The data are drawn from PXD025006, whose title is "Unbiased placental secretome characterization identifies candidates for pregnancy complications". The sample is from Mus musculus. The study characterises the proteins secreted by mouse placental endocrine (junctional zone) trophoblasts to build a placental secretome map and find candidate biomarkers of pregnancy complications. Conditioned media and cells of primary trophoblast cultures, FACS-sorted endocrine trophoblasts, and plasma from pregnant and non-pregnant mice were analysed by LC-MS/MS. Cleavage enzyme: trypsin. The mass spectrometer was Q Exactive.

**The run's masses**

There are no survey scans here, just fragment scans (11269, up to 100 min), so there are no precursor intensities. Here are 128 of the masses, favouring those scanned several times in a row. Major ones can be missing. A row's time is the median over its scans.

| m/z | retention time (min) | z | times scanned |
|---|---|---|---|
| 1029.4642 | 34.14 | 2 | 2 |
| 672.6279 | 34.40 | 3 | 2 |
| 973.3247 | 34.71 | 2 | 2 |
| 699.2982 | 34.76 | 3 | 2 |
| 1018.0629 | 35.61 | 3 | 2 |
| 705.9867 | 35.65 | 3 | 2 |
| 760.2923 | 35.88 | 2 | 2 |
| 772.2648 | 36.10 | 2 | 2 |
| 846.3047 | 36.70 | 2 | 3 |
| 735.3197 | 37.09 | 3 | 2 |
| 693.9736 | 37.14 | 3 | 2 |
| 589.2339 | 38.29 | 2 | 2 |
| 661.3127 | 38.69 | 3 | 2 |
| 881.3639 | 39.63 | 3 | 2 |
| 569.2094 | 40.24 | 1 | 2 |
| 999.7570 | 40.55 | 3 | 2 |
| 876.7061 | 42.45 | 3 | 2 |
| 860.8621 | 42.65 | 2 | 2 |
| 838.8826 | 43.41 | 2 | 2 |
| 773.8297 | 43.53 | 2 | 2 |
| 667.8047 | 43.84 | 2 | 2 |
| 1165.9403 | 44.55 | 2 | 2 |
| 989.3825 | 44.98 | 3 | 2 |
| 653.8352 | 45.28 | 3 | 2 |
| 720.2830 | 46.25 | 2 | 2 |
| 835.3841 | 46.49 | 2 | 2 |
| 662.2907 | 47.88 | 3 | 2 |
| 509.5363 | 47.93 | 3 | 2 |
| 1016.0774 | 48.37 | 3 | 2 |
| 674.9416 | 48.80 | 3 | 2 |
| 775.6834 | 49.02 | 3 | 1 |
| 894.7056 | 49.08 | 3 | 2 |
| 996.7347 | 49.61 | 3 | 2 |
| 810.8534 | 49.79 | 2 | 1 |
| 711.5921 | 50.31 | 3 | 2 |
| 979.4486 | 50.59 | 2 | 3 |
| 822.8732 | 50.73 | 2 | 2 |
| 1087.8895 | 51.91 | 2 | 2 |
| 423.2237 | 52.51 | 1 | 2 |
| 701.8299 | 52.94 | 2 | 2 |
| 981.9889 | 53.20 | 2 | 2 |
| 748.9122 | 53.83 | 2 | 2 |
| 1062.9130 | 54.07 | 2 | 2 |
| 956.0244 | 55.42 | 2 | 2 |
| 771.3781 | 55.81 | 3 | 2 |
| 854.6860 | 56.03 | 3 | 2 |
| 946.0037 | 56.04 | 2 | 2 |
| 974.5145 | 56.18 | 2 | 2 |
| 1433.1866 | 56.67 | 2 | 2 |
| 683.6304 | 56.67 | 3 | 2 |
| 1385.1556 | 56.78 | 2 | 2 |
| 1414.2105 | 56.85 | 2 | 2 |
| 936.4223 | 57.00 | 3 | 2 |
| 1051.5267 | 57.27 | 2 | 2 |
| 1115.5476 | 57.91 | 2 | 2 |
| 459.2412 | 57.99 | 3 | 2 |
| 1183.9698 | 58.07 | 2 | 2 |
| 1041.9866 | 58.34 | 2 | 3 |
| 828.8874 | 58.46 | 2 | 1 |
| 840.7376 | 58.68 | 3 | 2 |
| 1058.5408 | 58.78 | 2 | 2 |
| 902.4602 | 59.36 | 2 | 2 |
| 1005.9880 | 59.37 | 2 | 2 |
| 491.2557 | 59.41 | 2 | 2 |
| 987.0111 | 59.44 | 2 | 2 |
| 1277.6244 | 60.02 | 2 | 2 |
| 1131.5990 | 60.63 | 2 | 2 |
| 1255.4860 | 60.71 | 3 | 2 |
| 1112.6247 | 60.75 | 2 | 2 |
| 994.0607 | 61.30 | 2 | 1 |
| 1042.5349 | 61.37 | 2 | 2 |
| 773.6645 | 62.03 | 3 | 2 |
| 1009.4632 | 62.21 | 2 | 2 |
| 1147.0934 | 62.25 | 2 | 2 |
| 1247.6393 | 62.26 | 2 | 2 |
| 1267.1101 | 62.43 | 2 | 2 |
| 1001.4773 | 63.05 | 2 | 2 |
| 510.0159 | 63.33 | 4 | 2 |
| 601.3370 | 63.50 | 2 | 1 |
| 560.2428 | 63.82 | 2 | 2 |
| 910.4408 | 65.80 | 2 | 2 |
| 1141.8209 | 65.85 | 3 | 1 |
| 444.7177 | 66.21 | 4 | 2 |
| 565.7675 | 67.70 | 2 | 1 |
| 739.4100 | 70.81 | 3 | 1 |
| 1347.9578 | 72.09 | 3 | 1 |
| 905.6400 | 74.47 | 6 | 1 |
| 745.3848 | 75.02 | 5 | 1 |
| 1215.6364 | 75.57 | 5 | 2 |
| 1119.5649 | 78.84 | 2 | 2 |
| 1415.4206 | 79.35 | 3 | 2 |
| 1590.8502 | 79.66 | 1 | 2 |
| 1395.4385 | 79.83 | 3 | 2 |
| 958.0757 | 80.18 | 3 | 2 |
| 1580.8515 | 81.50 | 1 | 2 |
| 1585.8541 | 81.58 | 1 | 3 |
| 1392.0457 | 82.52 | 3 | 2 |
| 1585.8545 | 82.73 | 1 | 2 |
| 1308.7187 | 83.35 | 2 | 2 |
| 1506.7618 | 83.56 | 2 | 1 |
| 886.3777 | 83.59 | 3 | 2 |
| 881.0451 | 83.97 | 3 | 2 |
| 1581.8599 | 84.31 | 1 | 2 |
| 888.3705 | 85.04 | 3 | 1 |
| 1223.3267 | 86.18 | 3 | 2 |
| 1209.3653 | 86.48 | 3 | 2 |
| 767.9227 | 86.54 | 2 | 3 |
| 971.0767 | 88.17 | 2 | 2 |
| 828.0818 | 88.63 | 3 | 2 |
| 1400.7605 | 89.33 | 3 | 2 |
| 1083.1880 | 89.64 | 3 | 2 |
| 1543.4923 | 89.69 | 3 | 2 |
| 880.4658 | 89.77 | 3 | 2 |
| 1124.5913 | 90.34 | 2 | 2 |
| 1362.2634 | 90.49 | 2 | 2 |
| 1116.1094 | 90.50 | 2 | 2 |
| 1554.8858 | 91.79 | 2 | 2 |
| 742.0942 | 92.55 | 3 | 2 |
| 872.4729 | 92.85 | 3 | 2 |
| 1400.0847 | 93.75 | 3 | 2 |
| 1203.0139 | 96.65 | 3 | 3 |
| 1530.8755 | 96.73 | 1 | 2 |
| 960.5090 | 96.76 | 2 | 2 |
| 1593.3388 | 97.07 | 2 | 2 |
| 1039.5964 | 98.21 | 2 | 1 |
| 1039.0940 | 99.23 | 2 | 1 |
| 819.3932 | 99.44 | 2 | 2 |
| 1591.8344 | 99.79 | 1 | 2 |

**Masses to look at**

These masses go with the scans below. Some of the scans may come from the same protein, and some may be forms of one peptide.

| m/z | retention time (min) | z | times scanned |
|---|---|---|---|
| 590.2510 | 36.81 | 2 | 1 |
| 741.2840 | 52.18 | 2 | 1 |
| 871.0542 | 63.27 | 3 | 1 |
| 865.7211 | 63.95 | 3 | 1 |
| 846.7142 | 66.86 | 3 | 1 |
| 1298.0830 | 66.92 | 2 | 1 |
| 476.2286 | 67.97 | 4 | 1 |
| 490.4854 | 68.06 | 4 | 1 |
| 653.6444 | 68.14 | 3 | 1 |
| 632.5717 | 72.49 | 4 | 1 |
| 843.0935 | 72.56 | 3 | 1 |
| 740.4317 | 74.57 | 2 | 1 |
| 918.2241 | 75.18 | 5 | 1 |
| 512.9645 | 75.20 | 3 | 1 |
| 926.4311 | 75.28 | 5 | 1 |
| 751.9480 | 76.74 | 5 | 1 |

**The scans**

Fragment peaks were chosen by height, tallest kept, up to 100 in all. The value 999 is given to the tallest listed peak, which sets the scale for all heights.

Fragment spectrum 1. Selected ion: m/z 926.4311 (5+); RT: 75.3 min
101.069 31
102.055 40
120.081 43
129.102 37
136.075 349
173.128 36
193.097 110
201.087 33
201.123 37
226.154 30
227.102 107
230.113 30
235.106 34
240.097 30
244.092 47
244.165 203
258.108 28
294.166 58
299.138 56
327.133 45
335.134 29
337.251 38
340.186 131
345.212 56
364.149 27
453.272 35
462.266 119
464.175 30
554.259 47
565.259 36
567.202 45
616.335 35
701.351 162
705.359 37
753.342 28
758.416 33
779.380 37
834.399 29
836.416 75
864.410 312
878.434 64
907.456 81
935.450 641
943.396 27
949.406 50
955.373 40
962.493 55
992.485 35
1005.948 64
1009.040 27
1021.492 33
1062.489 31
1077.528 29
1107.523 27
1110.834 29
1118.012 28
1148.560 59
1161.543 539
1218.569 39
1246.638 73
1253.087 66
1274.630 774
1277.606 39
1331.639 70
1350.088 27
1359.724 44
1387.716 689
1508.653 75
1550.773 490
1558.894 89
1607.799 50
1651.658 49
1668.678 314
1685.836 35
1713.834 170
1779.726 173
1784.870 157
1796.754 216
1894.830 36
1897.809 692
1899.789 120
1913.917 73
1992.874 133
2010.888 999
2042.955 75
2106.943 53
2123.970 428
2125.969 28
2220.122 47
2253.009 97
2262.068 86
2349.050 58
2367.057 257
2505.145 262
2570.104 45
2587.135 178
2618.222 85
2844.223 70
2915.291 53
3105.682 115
Assigned peaks: no assignments
Candidates, best first: unknown

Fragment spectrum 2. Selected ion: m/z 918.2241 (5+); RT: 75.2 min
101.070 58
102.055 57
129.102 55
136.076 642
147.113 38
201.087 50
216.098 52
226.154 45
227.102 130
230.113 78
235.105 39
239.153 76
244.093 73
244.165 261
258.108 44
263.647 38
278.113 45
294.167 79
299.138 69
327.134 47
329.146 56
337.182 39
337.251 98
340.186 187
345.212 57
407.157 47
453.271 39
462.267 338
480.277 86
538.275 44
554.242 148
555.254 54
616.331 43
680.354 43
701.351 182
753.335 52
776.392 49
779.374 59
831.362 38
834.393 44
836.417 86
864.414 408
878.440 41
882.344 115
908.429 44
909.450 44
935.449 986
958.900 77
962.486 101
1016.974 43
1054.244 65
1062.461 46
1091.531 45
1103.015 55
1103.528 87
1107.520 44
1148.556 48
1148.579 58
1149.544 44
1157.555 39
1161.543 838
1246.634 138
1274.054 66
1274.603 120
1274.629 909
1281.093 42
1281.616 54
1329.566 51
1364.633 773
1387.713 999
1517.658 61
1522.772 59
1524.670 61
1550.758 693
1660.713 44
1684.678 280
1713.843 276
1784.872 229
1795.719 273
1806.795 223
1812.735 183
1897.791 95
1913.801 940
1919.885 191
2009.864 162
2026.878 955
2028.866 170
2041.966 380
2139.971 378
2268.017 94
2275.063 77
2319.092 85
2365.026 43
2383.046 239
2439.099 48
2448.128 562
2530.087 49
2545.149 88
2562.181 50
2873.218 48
Assigned peaks: no assignments
Candidates, best first: no reliable match

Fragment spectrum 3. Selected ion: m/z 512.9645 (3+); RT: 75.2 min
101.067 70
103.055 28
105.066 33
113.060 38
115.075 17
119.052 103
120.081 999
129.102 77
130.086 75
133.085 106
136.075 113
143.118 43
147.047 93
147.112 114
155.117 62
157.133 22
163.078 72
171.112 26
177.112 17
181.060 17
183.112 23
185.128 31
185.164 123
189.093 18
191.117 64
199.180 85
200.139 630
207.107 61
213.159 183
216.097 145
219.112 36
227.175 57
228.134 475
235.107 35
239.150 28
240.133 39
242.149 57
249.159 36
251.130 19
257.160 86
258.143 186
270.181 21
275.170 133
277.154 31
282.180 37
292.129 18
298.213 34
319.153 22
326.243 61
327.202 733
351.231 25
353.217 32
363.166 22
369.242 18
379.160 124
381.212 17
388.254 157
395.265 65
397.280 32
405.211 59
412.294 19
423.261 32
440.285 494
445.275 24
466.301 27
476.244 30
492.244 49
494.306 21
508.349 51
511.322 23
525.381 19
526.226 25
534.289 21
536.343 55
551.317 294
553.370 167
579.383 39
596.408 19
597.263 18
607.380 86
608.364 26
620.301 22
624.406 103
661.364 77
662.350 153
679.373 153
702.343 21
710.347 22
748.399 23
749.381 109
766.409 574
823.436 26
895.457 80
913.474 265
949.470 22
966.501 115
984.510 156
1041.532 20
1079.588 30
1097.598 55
Assigned peaks:
y1: 147.112
y2: 275.170
y3: 388.254
y4: 551.317
y5: 679.373
y6: 766.409
y7: 913.474
y8: 984.510
y9: 1097.598
b2: 228.134
b3: 327.202
b4: 440.285
b5: 553.370
b6: 624.406
y1-18: 129.102
y1-17: 130.086
y2-18: 257.160
y2-17: 258.143
y4-17: 534.289
y5-17: 662.350
y6-18: 748.399
y6-17: 749.381
y7-18: 895.457
y8-18: 966.501
y9-18: 1079.588
a2: 200.139
a4: 412.294
a6: 596.408
IA-28 internal: 157.133
IA internal: 185.128
LV-28 internal: 185.164
AF-28 internal: 191.117
LI-28 internal: 199.180
LV internal: 213.159
SQ internal: 216.097
AF internal: 219.112
LI internal: 227.175
FS internal: 235.107
LQ internal: 242.149
YL-28 internal: 249.159
YL internal: 277.154
QY internal: 292.129
LIA internal: 298.213
LVL internal: 326.243
FSQ internal: 363.166
SQY internal: 379.160
VLIA internal: 397.280
QYL internal: 405.211
SQYL internal: 492.244
FSQY internal: 526.226
F immonium: 120.081
Y immonium: 136.075
Candidates, best first: {"(cam)-GLVLIAFSQYLQK": "75%"}
Source protein: Albumin (Alb, P07724), if the peptide is right

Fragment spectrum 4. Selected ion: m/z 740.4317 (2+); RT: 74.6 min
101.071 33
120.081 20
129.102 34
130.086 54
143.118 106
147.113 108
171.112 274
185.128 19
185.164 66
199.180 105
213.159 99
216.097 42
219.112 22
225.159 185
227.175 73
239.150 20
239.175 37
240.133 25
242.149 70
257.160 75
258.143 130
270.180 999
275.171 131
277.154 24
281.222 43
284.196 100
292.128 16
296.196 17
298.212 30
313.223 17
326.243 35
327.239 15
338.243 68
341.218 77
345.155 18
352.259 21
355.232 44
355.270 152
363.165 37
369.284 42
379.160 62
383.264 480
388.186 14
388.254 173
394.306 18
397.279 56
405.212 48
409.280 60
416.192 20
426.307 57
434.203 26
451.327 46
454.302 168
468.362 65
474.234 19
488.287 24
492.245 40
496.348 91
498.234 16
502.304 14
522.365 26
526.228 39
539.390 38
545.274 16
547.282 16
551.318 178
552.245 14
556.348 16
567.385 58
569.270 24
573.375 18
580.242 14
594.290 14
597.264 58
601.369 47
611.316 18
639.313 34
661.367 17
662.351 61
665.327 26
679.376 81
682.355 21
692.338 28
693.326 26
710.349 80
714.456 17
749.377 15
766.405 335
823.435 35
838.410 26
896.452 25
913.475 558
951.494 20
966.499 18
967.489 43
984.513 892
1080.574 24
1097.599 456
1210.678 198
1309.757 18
Assigned peaks:
y1: 147.113
y2: 275.171
y3: 388.254
y4: 551.318
y5: 679.376
y6: 766.405
y7: 913.475
y8: 984.513
y9: 1097.599
y10: 1210.678
y11: 1309.757
b2: 171.112
b3: 270.180
b4: 383.264
b5: 496.348
b6: 567.385
b7: 714.456
y1-18: 129.102
y1-17: 130.086
y2-18: 257.160
y2-17: 258.143
y5-17: 662.351
y6-17: 749.377
y7-17: 896.452
y8-18: 966.499
y8-17: 967.489
y9-17: 1080.574
a2: 143.118
a4: 355.270
a6: 539.390
IA internal: 185.128
LV-28 internal: 185.164
LI-28 internal: 199.180
LV internal: 213.159
SQ internal: 216.097
AF internal: 219.112
LI internal: 227.175
LQ internal: 242.149
YL internal: 277.154
QY internal: 292.128
LIA internal: 298.212
LVL internal: 326.243
FSQ-18 internal: 345.155
FSQ internal: 363.165
SQY internal: 379.160
VLIA internal: 397.279
QYL internal: 405.212
AFSQ internal: 434.203
SQYL internal: 492.245
FSQY internal: 526.228
Q immonium: 101.071
F immonium: 120.081
Candidates, best first: {"GLVLIAFSQYLQK": "99%"}
Source protein: Albumin (Alb, P07724)

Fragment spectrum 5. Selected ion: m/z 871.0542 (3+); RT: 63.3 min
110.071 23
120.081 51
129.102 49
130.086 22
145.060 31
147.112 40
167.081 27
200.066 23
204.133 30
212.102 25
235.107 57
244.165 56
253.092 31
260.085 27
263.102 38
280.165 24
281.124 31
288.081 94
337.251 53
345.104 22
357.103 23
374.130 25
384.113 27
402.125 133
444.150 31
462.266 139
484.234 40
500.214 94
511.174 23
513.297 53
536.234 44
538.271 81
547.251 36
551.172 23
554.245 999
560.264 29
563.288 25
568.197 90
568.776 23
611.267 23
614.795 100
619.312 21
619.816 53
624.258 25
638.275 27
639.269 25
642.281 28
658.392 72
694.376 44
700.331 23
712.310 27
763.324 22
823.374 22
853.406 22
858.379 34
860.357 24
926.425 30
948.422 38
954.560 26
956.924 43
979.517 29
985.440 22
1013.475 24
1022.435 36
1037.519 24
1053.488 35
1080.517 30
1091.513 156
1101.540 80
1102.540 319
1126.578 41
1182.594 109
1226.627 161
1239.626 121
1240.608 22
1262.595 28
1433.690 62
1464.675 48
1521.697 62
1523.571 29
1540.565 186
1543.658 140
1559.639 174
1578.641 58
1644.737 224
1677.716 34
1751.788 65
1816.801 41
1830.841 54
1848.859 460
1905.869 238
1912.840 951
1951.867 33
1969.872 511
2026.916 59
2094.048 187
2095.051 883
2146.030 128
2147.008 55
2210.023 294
Assigned peaks: no assignments
Candidates, best first: none found

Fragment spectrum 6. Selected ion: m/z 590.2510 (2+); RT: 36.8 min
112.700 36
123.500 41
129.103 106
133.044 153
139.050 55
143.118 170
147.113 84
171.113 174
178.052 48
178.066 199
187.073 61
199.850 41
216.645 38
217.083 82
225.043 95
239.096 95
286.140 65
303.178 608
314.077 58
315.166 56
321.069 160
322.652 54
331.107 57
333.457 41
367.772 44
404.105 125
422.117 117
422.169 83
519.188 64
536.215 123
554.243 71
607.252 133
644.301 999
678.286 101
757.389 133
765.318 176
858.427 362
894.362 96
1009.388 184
Assigned peaks:
y1: 147.113
y3: 422.169
y4: 536.215
y5: 607.252
y6: 678.286
y7: 765.318
y8: 894.362
y9: 1009.388
b2: 171.113
b3: 286.140
y1-18: 129.103
y4-17: 519.188
a2: 143.118
AD internal: 187.073
ES internal: 217.083
C(cam) immonium: 133.044
Candidates, best first: {"VADESAANC(cam)DK": "99%"}
Source protein: Albumin (Alb, P07724)

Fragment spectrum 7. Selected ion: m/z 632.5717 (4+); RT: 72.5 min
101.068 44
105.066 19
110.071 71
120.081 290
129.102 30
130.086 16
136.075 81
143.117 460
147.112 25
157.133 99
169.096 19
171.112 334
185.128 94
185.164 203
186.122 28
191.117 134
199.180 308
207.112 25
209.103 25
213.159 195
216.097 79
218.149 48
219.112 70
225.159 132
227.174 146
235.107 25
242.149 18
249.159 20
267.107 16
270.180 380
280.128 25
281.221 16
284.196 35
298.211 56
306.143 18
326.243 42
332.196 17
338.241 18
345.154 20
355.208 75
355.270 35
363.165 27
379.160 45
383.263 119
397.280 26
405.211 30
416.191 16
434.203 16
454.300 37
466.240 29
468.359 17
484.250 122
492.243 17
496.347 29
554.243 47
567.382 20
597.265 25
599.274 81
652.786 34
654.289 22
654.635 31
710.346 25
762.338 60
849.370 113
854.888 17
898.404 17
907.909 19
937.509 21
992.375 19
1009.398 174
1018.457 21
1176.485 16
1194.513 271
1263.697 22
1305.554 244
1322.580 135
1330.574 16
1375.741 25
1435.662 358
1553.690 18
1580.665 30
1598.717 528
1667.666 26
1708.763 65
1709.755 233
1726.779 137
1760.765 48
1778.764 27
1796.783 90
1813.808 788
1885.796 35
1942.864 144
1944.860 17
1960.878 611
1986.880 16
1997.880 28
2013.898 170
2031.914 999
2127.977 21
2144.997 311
Against scan 4, the neutral mass is about 1047.41 Da heavier. Recurring here: scan 4's b2, b3, b4, b5, b6 and y1. Moved by the same mass: scan 4's y2 to 1322.580 (y10 here), y3 to 1435.662 (y11 here), y4 to 1598.717 (y12 here), y5 to 1726.779 (y13 here), y6 to 1813.808 (y14 here).
Assigned peaks:
y1: 147.112
y2: 218.149
y3: 355.208
y4: 484.250
y5: 599.274
y6: 762.338
y7: 849.370
y8: 1009.398
y9: 1194.513
y10: 1322.580
y11: 1435.662
y12: 1598.717
y13: 1726.779
y14: 1813.808
y15: 1960.878
y16: 2031.914
y17: 2144.997
b2: 171.112
b3: 270.180
b4: 383.263
b5: 496.347
b6: 567.382
y1-18: 129.102
y1-17: 130.086
y4-18: 466.240
y8-17: 992.375
y10-17: 1305.554
y10-18(2+): 652.786
y13-18: 1708.763
y13-17: 1709.755
y13-18(2+): 854.888
y14-17: 1796.783
y14-18(2+): 898.404
y15-18: 1942.864
y16-18: 2013.898
y17-17: 2127.977
a2: 143.117
a4: 355.270
IA-28 internal: 157.133
IA internal: 185.128
LV-28 internal: 185.164
AF-28 internal: 191.117
LI-28 internal: 199.180
FS-28 internal: 207.112
HA internal: 209.103
LV internal: 213.159
SQ internal: 216.097
AF internal: 219.112
LI internal: 227.174
FS internal: 235.107
LQ internal: 242.149
EH internal: 267.107
LIA internal: 298.211
AFS internal: 306.143
LVL internal: 326.243
IAF internal: 332.196
FSQ-18 internal: 345.154
FSQ internal: 363.165
SQY internal: 379.160
VLIA internal: 397.280
QYL internal: 405.211
AFSQ internal: 434.203
SQYL internal: 492.243
H immonium: 110.071
F immonium: 120.081
Y immonium: 136.075
Candidates, best first: {"GLVLIAFSQYLQK(cam)C(cam)SYDEHAK": "90%"}
Source protein: Albumin (Alb, P07724)

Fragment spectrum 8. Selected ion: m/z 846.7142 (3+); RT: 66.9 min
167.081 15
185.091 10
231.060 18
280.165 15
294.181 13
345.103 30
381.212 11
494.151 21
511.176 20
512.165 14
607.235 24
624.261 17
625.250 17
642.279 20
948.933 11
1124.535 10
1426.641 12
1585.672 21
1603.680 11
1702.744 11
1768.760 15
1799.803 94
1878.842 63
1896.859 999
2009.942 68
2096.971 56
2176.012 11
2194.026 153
Assigned peaks:
y2: 294.181
y3: 381.212
y12: 1426.641
y14: 1702.744
y15: 1799.803
y17: 2009.942
y18: 2096.971
y19: 2194.026
b2: 231.060
b3: 345.103
y19-18: 2176.012
b5-18: 511.176
b5-17: 512.165
b6-18: 624.261
b6-17: 625.250
b17-18: 1878.842
PS-18 internal: 167.081
PS internal: 185.091
Candidates, best first: {"DDNPSLPPFERPEAEAMC(cam)TSFK": "99%"}
Source protein: Albumin (Alb, P07724)

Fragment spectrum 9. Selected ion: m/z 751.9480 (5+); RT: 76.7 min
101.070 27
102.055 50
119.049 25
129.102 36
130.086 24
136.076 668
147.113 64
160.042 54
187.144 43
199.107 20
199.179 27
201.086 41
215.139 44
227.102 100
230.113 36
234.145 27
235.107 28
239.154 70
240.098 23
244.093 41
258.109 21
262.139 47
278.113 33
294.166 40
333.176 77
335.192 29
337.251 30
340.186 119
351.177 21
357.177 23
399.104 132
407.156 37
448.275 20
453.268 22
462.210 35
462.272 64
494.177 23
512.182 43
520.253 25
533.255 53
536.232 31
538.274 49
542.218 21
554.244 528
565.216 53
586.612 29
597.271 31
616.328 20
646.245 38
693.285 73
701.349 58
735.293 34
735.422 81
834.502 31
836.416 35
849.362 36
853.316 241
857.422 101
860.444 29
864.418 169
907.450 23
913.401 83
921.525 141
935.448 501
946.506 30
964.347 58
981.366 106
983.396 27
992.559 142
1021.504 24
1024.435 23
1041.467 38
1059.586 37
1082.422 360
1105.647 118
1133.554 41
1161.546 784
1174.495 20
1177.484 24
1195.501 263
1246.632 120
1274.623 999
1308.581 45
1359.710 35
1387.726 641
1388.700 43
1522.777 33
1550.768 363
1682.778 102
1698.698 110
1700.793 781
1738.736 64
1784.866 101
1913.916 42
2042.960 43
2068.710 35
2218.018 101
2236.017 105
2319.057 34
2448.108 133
Assigned peaks:
y1: 147.113
y2: 262.139
y3: 333.176
y5: 533.255
y6: 693.285
y7: 853.316
y8: 981.366
y9: 1082.422
y10: 1195.501
y11: 1308.581
b2: 294.166
b5: 701.349
b5(2+): 351.177
b6: 864.418
b7: 935.448
b9: 1161.546
b10: 1274.623
b11: 1387.726
b12: 1550.768
b13(2+): 857.422
b14: 1784.866
b15: 1913.916
b16(2+): 1021.504
b18: 2319.057
b19: 2448.108
y1-18: 129.102
y1-17: 130.086
y8-17: 964.347
y10-18: 1177.484
y14-17(2+): 849.362
y15-17(2+): 913.401
a6: 836.416
a7: 907.450
a9: 1133.554
a10: 1246.632
a11: 1359.710
a12: 1522.777
LT-28 internal: 187.144
PE-28 internal: 199.107
AE internal: 201.086
LT internal: 215.139
PE internal: 227.102
TQ internal: 230.113
YA internal: 235.107
EQ-18 internal: 240.098
NE internal: 244.093
EQ internal: 258.109
YN internal: 278.113
PEL internal: 340.186
NEI internal: 357.177
YNE internal: 407.156
PELL internal: 453.268
PELLY internal: 616.328
Q immonium: 101.070
E immonium: 102.055
Y immonium: 136.076
Candidates, best first: {"RHPYFYAPELLYYAEQYNEILTQC(cam)C(cam)AEADK": "99%"}
Source protein: Albumin (Alb, P07724)

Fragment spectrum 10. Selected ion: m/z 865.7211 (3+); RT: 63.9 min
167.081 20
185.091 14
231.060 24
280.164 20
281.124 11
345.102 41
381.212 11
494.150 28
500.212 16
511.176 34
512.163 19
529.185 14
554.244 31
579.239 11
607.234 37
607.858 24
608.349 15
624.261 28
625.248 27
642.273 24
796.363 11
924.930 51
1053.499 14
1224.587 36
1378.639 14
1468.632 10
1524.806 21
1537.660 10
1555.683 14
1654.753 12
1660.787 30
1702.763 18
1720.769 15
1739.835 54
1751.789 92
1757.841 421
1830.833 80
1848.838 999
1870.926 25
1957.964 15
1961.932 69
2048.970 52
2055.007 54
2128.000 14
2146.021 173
Assigned peaks: no assignments
Candidates, best first: unknown

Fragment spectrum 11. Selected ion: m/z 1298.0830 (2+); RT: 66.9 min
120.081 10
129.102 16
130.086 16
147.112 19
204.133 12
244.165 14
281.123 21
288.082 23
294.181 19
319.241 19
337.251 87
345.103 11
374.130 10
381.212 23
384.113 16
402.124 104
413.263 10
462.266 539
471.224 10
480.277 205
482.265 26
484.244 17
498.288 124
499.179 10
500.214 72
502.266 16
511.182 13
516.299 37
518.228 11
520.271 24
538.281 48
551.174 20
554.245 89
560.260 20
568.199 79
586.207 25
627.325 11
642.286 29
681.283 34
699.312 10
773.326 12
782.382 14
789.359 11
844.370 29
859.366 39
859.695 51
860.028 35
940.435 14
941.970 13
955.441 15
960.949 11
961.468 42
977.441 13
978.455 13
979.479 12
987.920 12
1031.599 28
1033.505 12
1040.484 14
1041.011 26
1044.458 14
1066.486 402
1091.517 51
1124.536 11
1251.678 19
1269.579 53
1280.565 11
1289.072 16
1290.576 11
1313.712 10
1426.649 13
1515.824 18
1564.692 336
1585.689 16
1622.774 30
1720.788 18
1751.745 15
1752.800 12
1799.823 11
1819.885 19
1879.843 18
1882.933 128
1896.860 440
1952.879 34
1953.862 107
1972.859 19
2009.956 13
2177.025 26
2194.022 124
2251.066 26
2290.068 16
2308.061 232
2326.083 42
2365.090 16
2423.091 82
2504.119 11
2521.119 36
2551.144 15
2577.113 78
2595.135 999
Compared with scan 8, the neutral mass is about 57.03 Da heavier. Shared peaks include that scan's y2, y3, y12, y15, y17 and y19. Moved by the same mass: scan 8's b3 to 402.124.
Assigned peaks:
y1: 147.112
y2: 294.181
y3: 381.212
y4: 482.265
y5: 642.286
y6: 773.326
y7: 844.370
y9: 1044.458
y12: 1426.649
y15: 1799.823
y16: 1896.860
y17: 2009.956
y19: 2194.022
y20: 2308.061
y21: 2423.091
b2: 288.082
b3: 402.124
b4: 499.179
b5: 586.207
b9: 1040.484
b14: 1622.774
b17: 1953.862
b17(2+): 977.441
y1-18: 129.102
y1-17: 130.086
y16-17: 1879.843
y16-17(2+): 940.435
y19-17: 2177.025
y20-18: 2290.068
b3-18: 384.113
b5-18: 568.199
b6-18: 681.283
a3: 374.130
precursor-18(2+): 1289.072
precursor: 2595.135
PPFE internal: 471.224
PPFER internal: 627.325
F immonium: 120.081
Candidates, best first: {"(cam)-DDNPSLPPFERPEAEAMC(cam)TSFK": "75%", "D(cam)DNPSLPPFERPEAEAMC(cam)TSFK": "15%"}
Source protein: Albumin (Alb, P07724)

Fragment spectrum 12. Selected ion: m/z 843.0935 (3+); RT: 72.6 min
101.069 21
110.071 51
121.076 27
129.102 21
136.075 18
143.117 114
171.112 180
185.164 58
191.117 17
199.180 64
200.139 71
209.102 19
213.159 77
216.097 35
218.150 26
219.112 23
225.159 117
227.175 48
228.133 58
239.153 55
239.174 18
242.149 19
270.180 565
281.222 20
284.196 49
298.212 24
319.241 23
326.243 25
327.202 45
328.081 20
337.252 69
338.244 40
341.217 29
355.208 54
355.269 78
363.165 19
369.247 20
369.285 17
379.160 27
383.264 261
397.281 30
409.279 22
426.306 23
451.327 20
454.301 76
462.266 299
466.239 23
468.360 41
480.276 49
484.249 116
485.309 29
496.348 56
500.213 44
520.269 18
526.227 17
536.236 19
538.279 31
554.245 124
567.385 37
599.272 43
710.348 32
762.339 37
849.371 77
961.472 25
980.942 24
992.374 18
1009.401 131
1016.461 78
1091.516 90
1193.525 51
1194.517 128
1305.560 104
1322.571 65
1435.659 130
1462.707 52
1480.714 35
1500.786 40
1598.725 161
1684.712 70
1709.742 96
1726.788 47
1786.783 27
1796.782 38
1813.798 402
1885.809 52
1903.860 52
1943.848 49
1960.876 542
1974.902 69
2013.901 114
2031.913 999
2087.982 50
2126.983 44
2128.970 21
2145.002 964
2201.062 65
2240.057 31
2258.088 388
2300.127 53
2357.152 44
The same neutral mass as scan 7, at another charge and at about the same time. Recurring here: that scan's y10, y11, y12, y13, y14, y15, y16 and y17.
Assigned peaks:
y2: 218.150
y3: 355.208
y4: 484.249
y5: 599.272
y6: 762.339
y7: 849.371
y8: 1009.401
y9: 1194.517
y10: 1322.571
y11: 1435.659
y12: 1598.725
y13: 1726.788
y14: 1813.798
y15: 1960.876
y15(2+): 980.942
y16: 2031.913
y16(2+): 1016.461
y17: 2145.002
y18: 2258.088
y19: 2357.152
b2: 171.112
b3: 270.180
b4: 383.264
b5: 496.348
b6: 567.385
y1-18: 129.102
y2-18: 200.139
y4-18: 466.239
y8-17: 992.374
y13-17: 1709.742
y14-17: 1796.782
y15-17: 1943.848
y16-18: 2013.901
y17-18: 2126.983
y18-18: 2240.057
a2: 143.117
a4: 355.269
LV-28 internal: 185.164
AF-28 internal: 191.117
LI-28 internal: 199.180
HA internal: 209.102
LV internal: 213.159
SQ internal: 216.097
AF internal: 219.112
LI internal: 227.175
LQ internal: 242.149
LIA internal: 298.212
LVL internal: 326.243
FSQ internal: 363.165
SQY internal: 379.160
VLIA internal: 397.281
FSQY internal: 526.227
Q immonium: 101.069
H immonium: 110.071
Y immonium: 136.075
Candidates, best first: {"GLVLIAFSQYLQK(cam)C(cam)SYDEHAK": "90%"}
Source protein: Albumin (Alb, P07724)

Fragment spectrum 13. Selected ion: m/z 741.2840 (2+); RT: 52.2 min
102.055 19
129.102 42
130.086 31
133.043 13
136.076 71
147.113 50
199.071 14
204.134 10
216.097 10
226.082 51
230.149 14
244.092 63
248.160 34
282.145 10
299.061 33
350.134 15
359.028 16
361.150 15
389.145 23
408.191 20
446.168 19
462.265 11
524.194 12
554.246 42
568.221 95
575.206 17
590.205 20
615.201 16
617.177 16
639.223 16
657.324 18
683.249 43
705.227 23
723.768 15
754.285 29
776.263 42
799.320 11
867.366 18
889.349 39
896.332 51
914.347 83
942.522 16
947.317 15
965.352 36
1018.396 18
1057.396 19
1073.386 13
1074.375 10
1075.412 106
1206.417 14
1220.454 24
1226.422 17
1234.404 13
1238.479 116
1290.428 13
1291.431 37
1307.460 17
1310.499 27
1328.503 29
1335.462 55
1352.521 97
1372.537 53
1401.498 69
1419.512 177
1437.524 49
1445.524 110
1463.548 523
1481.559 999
Assigned peaks:
y1: 147.113
y2: 248.160
y3: 408.191
y4: 568.221
y5: 683.249
y6: 754.285
y7: 867.366
y8: 1018.396
y9: 1075.412
y10: 1238.479
y11: 1352.521
b2: 244.092
b5: 615.201
b7: 799.320
b8: 914.347
b9: 1074.375
b10: 1234.404
b11: 1335.462
y1-18: 129.102
y1-17: 130.086
y2-18: 230.149
y9-18: 1057.396
b2-18: 226.082
b3-18: 389.145
b4-18: 446.168
b8-18: 896.332
a1: 102.055
a2: 216.097
a10: 1206.417
a11: 1307.460
precursor: 1481.559
C(cam) immonium: 133.043
Y immonium: 136.076
Candidates, best first: {"ENYGELADC(cam)C(cam)TK with a sodium ion in place of a proton (+21.982 Da); the site is not settled": "90%"}
Source protein: Albumin (Alb, P07724)

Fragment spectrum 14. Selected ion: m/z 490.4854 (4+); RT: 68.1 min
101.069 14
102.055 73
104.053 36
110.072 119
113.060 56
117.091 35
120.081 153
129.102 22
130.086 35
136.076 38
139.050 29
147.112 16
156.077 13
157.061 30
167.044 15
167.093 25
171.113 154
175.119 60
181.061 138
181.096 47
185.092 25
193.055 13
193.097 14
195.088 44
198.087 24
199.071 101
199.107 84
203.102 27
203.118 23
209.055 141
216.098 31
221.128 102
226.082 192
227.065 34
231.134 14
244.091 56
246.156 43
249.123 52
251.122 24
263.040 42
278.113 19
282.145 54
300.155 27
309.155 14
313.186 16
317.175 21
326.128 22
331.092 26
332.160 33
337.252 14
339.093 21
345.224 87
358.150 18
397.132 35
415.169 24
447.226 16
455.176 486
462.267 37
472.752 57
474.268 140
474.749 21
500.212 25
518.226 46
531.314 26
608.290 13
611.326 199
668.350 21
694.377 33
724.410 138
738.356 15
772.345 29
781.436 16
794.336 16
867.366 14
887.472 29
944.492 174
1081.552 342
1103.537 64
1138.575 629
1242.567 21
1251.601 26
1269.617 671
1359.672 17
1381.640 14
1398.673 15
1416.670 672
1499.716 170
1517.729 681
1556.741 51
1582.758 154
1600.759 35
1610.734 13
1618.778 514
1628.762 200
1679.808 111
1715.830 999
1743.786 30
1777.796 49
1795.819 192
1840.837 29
Assigned peaks:
y1: 175.119
y2: 246.156
y3: 345.224
y4: 474.268
y5: 611.326
y6: 724.410
y7: 887.472
y8: 1081.552
y9: 1138.575
y10: 1269.617
y11: 1416.670
y12: 1517.729
y13: 1618.778
y14: 1715.830
b2: 244.091
y10-18: 1251.601
y11-18: 1398.673
y12-18: 1499.716
y13-18: 1600.759
b2-18: 226.082
b2-17: 227.065
a1: 102.055
a2: 216.098
VA internal: 171.113
PT-18 internal: 181.096
TT-18 internal: 185.092
PT internal: 199.107
TT internal: 203.102
TF-28 internal: 221.128
TF internal: 249.123
PTT-18 internal: 282.145
PTT internal: 300.155
H(cam)Y internal: 358.150
GH(cam)Y internal: 415.169
PTTF internal: 447.226
H(cam)YLH internal: 608.290
M immonium: 104.053
H immonium: 110.072
F immonium: 120.081
Y immonium: 136.076
Candidates, best first: {"ENPTTFMGH(cam)YLHEVAR": "35%", "ENPTTFMGHYLH(cam)EVAR": "20%"}
Source protein: Albumin (Alb, P07724), if the peptide is right

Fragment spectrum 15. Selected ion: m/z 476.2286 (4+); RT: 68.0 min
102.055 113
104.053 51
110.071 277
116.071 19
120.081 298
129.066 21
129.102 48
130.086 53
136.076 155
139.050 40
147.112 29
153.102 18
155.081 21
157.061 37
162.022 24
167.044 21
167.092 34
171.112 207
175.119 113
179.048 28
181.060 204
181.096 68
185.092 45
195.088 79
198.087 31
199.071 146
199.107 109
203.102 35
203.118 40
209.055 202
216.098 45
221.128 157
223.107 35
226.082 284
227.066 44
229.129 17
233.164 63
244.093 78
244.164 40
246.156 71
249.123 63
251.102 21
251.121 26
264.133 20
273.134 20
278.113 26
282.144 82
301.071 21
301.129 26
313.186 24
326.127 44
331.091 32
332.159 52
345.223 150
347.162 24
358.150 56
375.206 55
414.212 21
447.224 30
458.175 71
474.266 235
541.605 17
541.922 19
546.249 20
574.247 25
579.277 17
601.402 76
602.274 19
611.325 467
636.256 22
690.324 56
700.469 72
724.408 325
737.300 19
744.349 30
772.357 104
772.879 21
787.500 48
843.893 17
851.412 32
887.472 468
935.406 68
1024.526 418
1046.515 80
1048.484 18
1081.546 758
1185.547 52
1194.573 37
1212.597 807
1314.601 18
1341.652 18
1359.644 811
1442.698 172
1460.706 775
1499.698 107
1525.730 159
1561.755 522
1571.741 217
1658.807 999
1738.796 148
Assigned peaks:
y1: 175.119
y2: 246.156
y3: 345.223
y4: 474.266
y5: 611.325
y6: 724.408
y7: 887.472
y8: 1024.526
y9: 1081.546
y10: 1212.597
y12: 1460.706
y13: 1561.755
y14: 1658.807
b2: 244.093
y2-17: 229.129
y10-18: 1194.573
y11-18: 1341.652
y12-18: 1442.698
b2-18: 226.082
b2-17: 227.066
a1: 102.055
a2: 216.098
GH-28 internal: 167.092
VA internal: 171.112
PT-18 internal: 181.096
TT-18 internal: 185.092
GH internal: 195.088
PT internal: 199.107
TT internal: 203.102
TF-28 internal: 221.128
TF internal: 249.123
HY-28 internal: 273.134
HY internal: 301.129
MGH internal: 326.127
GHY internal: 358.150
HYL internal: 414.212
PTTF internal: 447.224
M immonium: 104.053
H immonium: 110.071
F immonium: 120.081
Y immonium: 136.076
Candidates, best first: {"ENPTTFMGHYLHEVAR": "99%"}
Source protein: Albumin (Alb, P07724)

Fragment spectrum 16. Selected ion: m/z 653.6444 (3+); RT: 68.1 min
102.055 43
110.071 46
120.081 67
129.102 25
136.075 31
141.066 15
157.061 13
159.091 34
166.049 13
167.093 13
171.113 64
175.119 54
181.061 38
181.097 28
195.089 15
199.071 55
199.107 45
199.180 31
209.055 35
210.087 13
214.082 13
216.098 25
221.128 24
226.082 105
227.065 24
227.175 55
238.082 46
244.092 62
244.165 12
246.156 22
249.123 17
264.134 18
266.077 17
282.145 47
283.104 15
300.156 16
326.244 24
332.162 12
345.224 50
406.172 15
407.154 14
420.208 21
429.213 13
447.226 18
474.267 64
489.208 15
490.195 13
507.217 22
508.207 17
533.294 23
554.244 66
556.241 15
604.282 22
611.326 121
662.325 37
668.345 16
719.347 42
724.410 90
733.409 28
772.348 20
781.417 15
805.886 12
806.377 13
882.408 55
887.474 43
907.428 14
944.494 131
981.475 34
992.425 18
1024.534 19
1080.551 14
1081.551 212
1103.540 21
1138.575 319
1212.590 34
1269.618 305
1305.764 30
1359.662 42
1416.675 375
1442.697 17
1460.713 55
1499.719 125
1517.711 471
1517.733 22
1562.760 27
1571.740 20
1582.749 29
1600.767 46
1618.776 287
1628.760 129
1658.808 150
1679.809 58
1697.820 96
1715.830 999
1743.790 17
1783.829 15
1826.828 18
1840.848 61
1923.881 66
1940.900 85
Relative to scan 15, the neutral mass is about 57.03 Da heavier. Shared peaks include scan 15's b2, y1, y2, y3, y4, y5, y6 and y7. Moved by the same mass: scan 15's y8 to 1081.551, y9 to 1138.575, y10 to 1269.618, y12 to 1517.733, y13 to 1618.776.
Assigned peaks:
y1: 175.119
y2: 246.156
y3: 345.224
y4: 474.267
y5: 611.326
y6: 724.410
y7: 887.474
y8: 1081.551
y9: 1138.575
y10: 1269.618
y11: 1416.675
y12: 1517.733
y13: 1618.776
y14: 1715.830
b2: 244.092
y12-18: 1499.719
y13-18: 1600.767
y14-18: 1697.820
b2-18: 226.082
b2-17: 227.065
a1: 102.055
a2: 216.098
VA internal: 171.113
PT-18 internal: 181.097
PT internal: 199.107
TF-28 internal: 221.128
TF internal: 249.123
PTT-18 internal: 282.145
PTT internal: 300.156
PTTF internal: 447.226
H immonium: 110.071
F immonium: 120.081
Y immonium: 136.075
Candidates, best first: {"ENPTTFMGH(cam)YLHEVAR": "55%", "ENPTTFM(cam)GHYLHEVAR": "5%"}
Source protein: Albumin (Alb, P07724), if the peptide is right

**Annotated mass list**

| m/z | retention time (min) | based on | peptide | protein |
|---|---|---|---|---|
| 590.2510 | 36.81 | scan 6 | VADESAANC(cam)DK | Alb |
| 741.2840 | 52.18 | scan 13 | ENYGELADC(cam)C(cam)TK and a sodium ion in place of a proton (+21.982 Da), position not fixed by the fragments | Alb |
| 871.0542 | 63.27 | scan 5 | unknown | - |
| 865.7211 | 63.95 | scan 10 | unknown | - |
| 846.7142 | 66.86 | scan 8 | DDNPSLPPFERPEAEAMC(cam)TSFK | Alb |
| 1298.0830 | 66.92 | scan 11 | (cam)-DDNPSLPPFERPEAEAMC(cam)TSFK (site uncertain) | Alb |
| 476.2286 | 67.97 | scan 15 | ENPTTFMGHYLHEVAR | Alb |
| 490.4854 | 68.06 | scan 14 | ENPTTFMGH(cam)YLHEVAR (only a guess) | Alb, if the peptide is right |
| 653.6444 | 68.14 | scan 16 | ENPTTFMGH(cam)YLHEVAR (uncertain) | Alb, if the peptide is right |
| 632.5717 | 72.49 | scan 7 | GLVLIAFSQYLQK(cam)C(cam)SYDEHAK | Alb |
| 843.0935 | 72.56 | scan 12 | GLVLIAFSQYLQK(cam)C(cam)SYDEHAK | Alb |
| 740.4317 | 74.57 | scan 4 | GLVLIAFSQYLQK | Alb |
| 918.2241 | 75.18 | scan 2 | unknown | - |
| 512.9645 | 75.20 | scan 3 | (cam)-GLVLIAFSQYLQK (uncertain) | Alb, if the peptide is right |
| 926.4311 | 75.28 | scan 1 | unknown | - |
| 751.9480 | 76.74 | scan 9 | RHPYFYAPELLYYAEQYNEILTQC(cam)C(cam)AEADK | Alb |

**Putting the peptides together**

- Scans 4, 6, 7, 8, 9, 11, 12, 13 and 15: 7 peptides of Albumin (Alb, P07724). These scans cover residues 45-65, 78-88, 106-117 and 131-198 of its 608 residues. Scans 3, 14 and 16 may belong here too.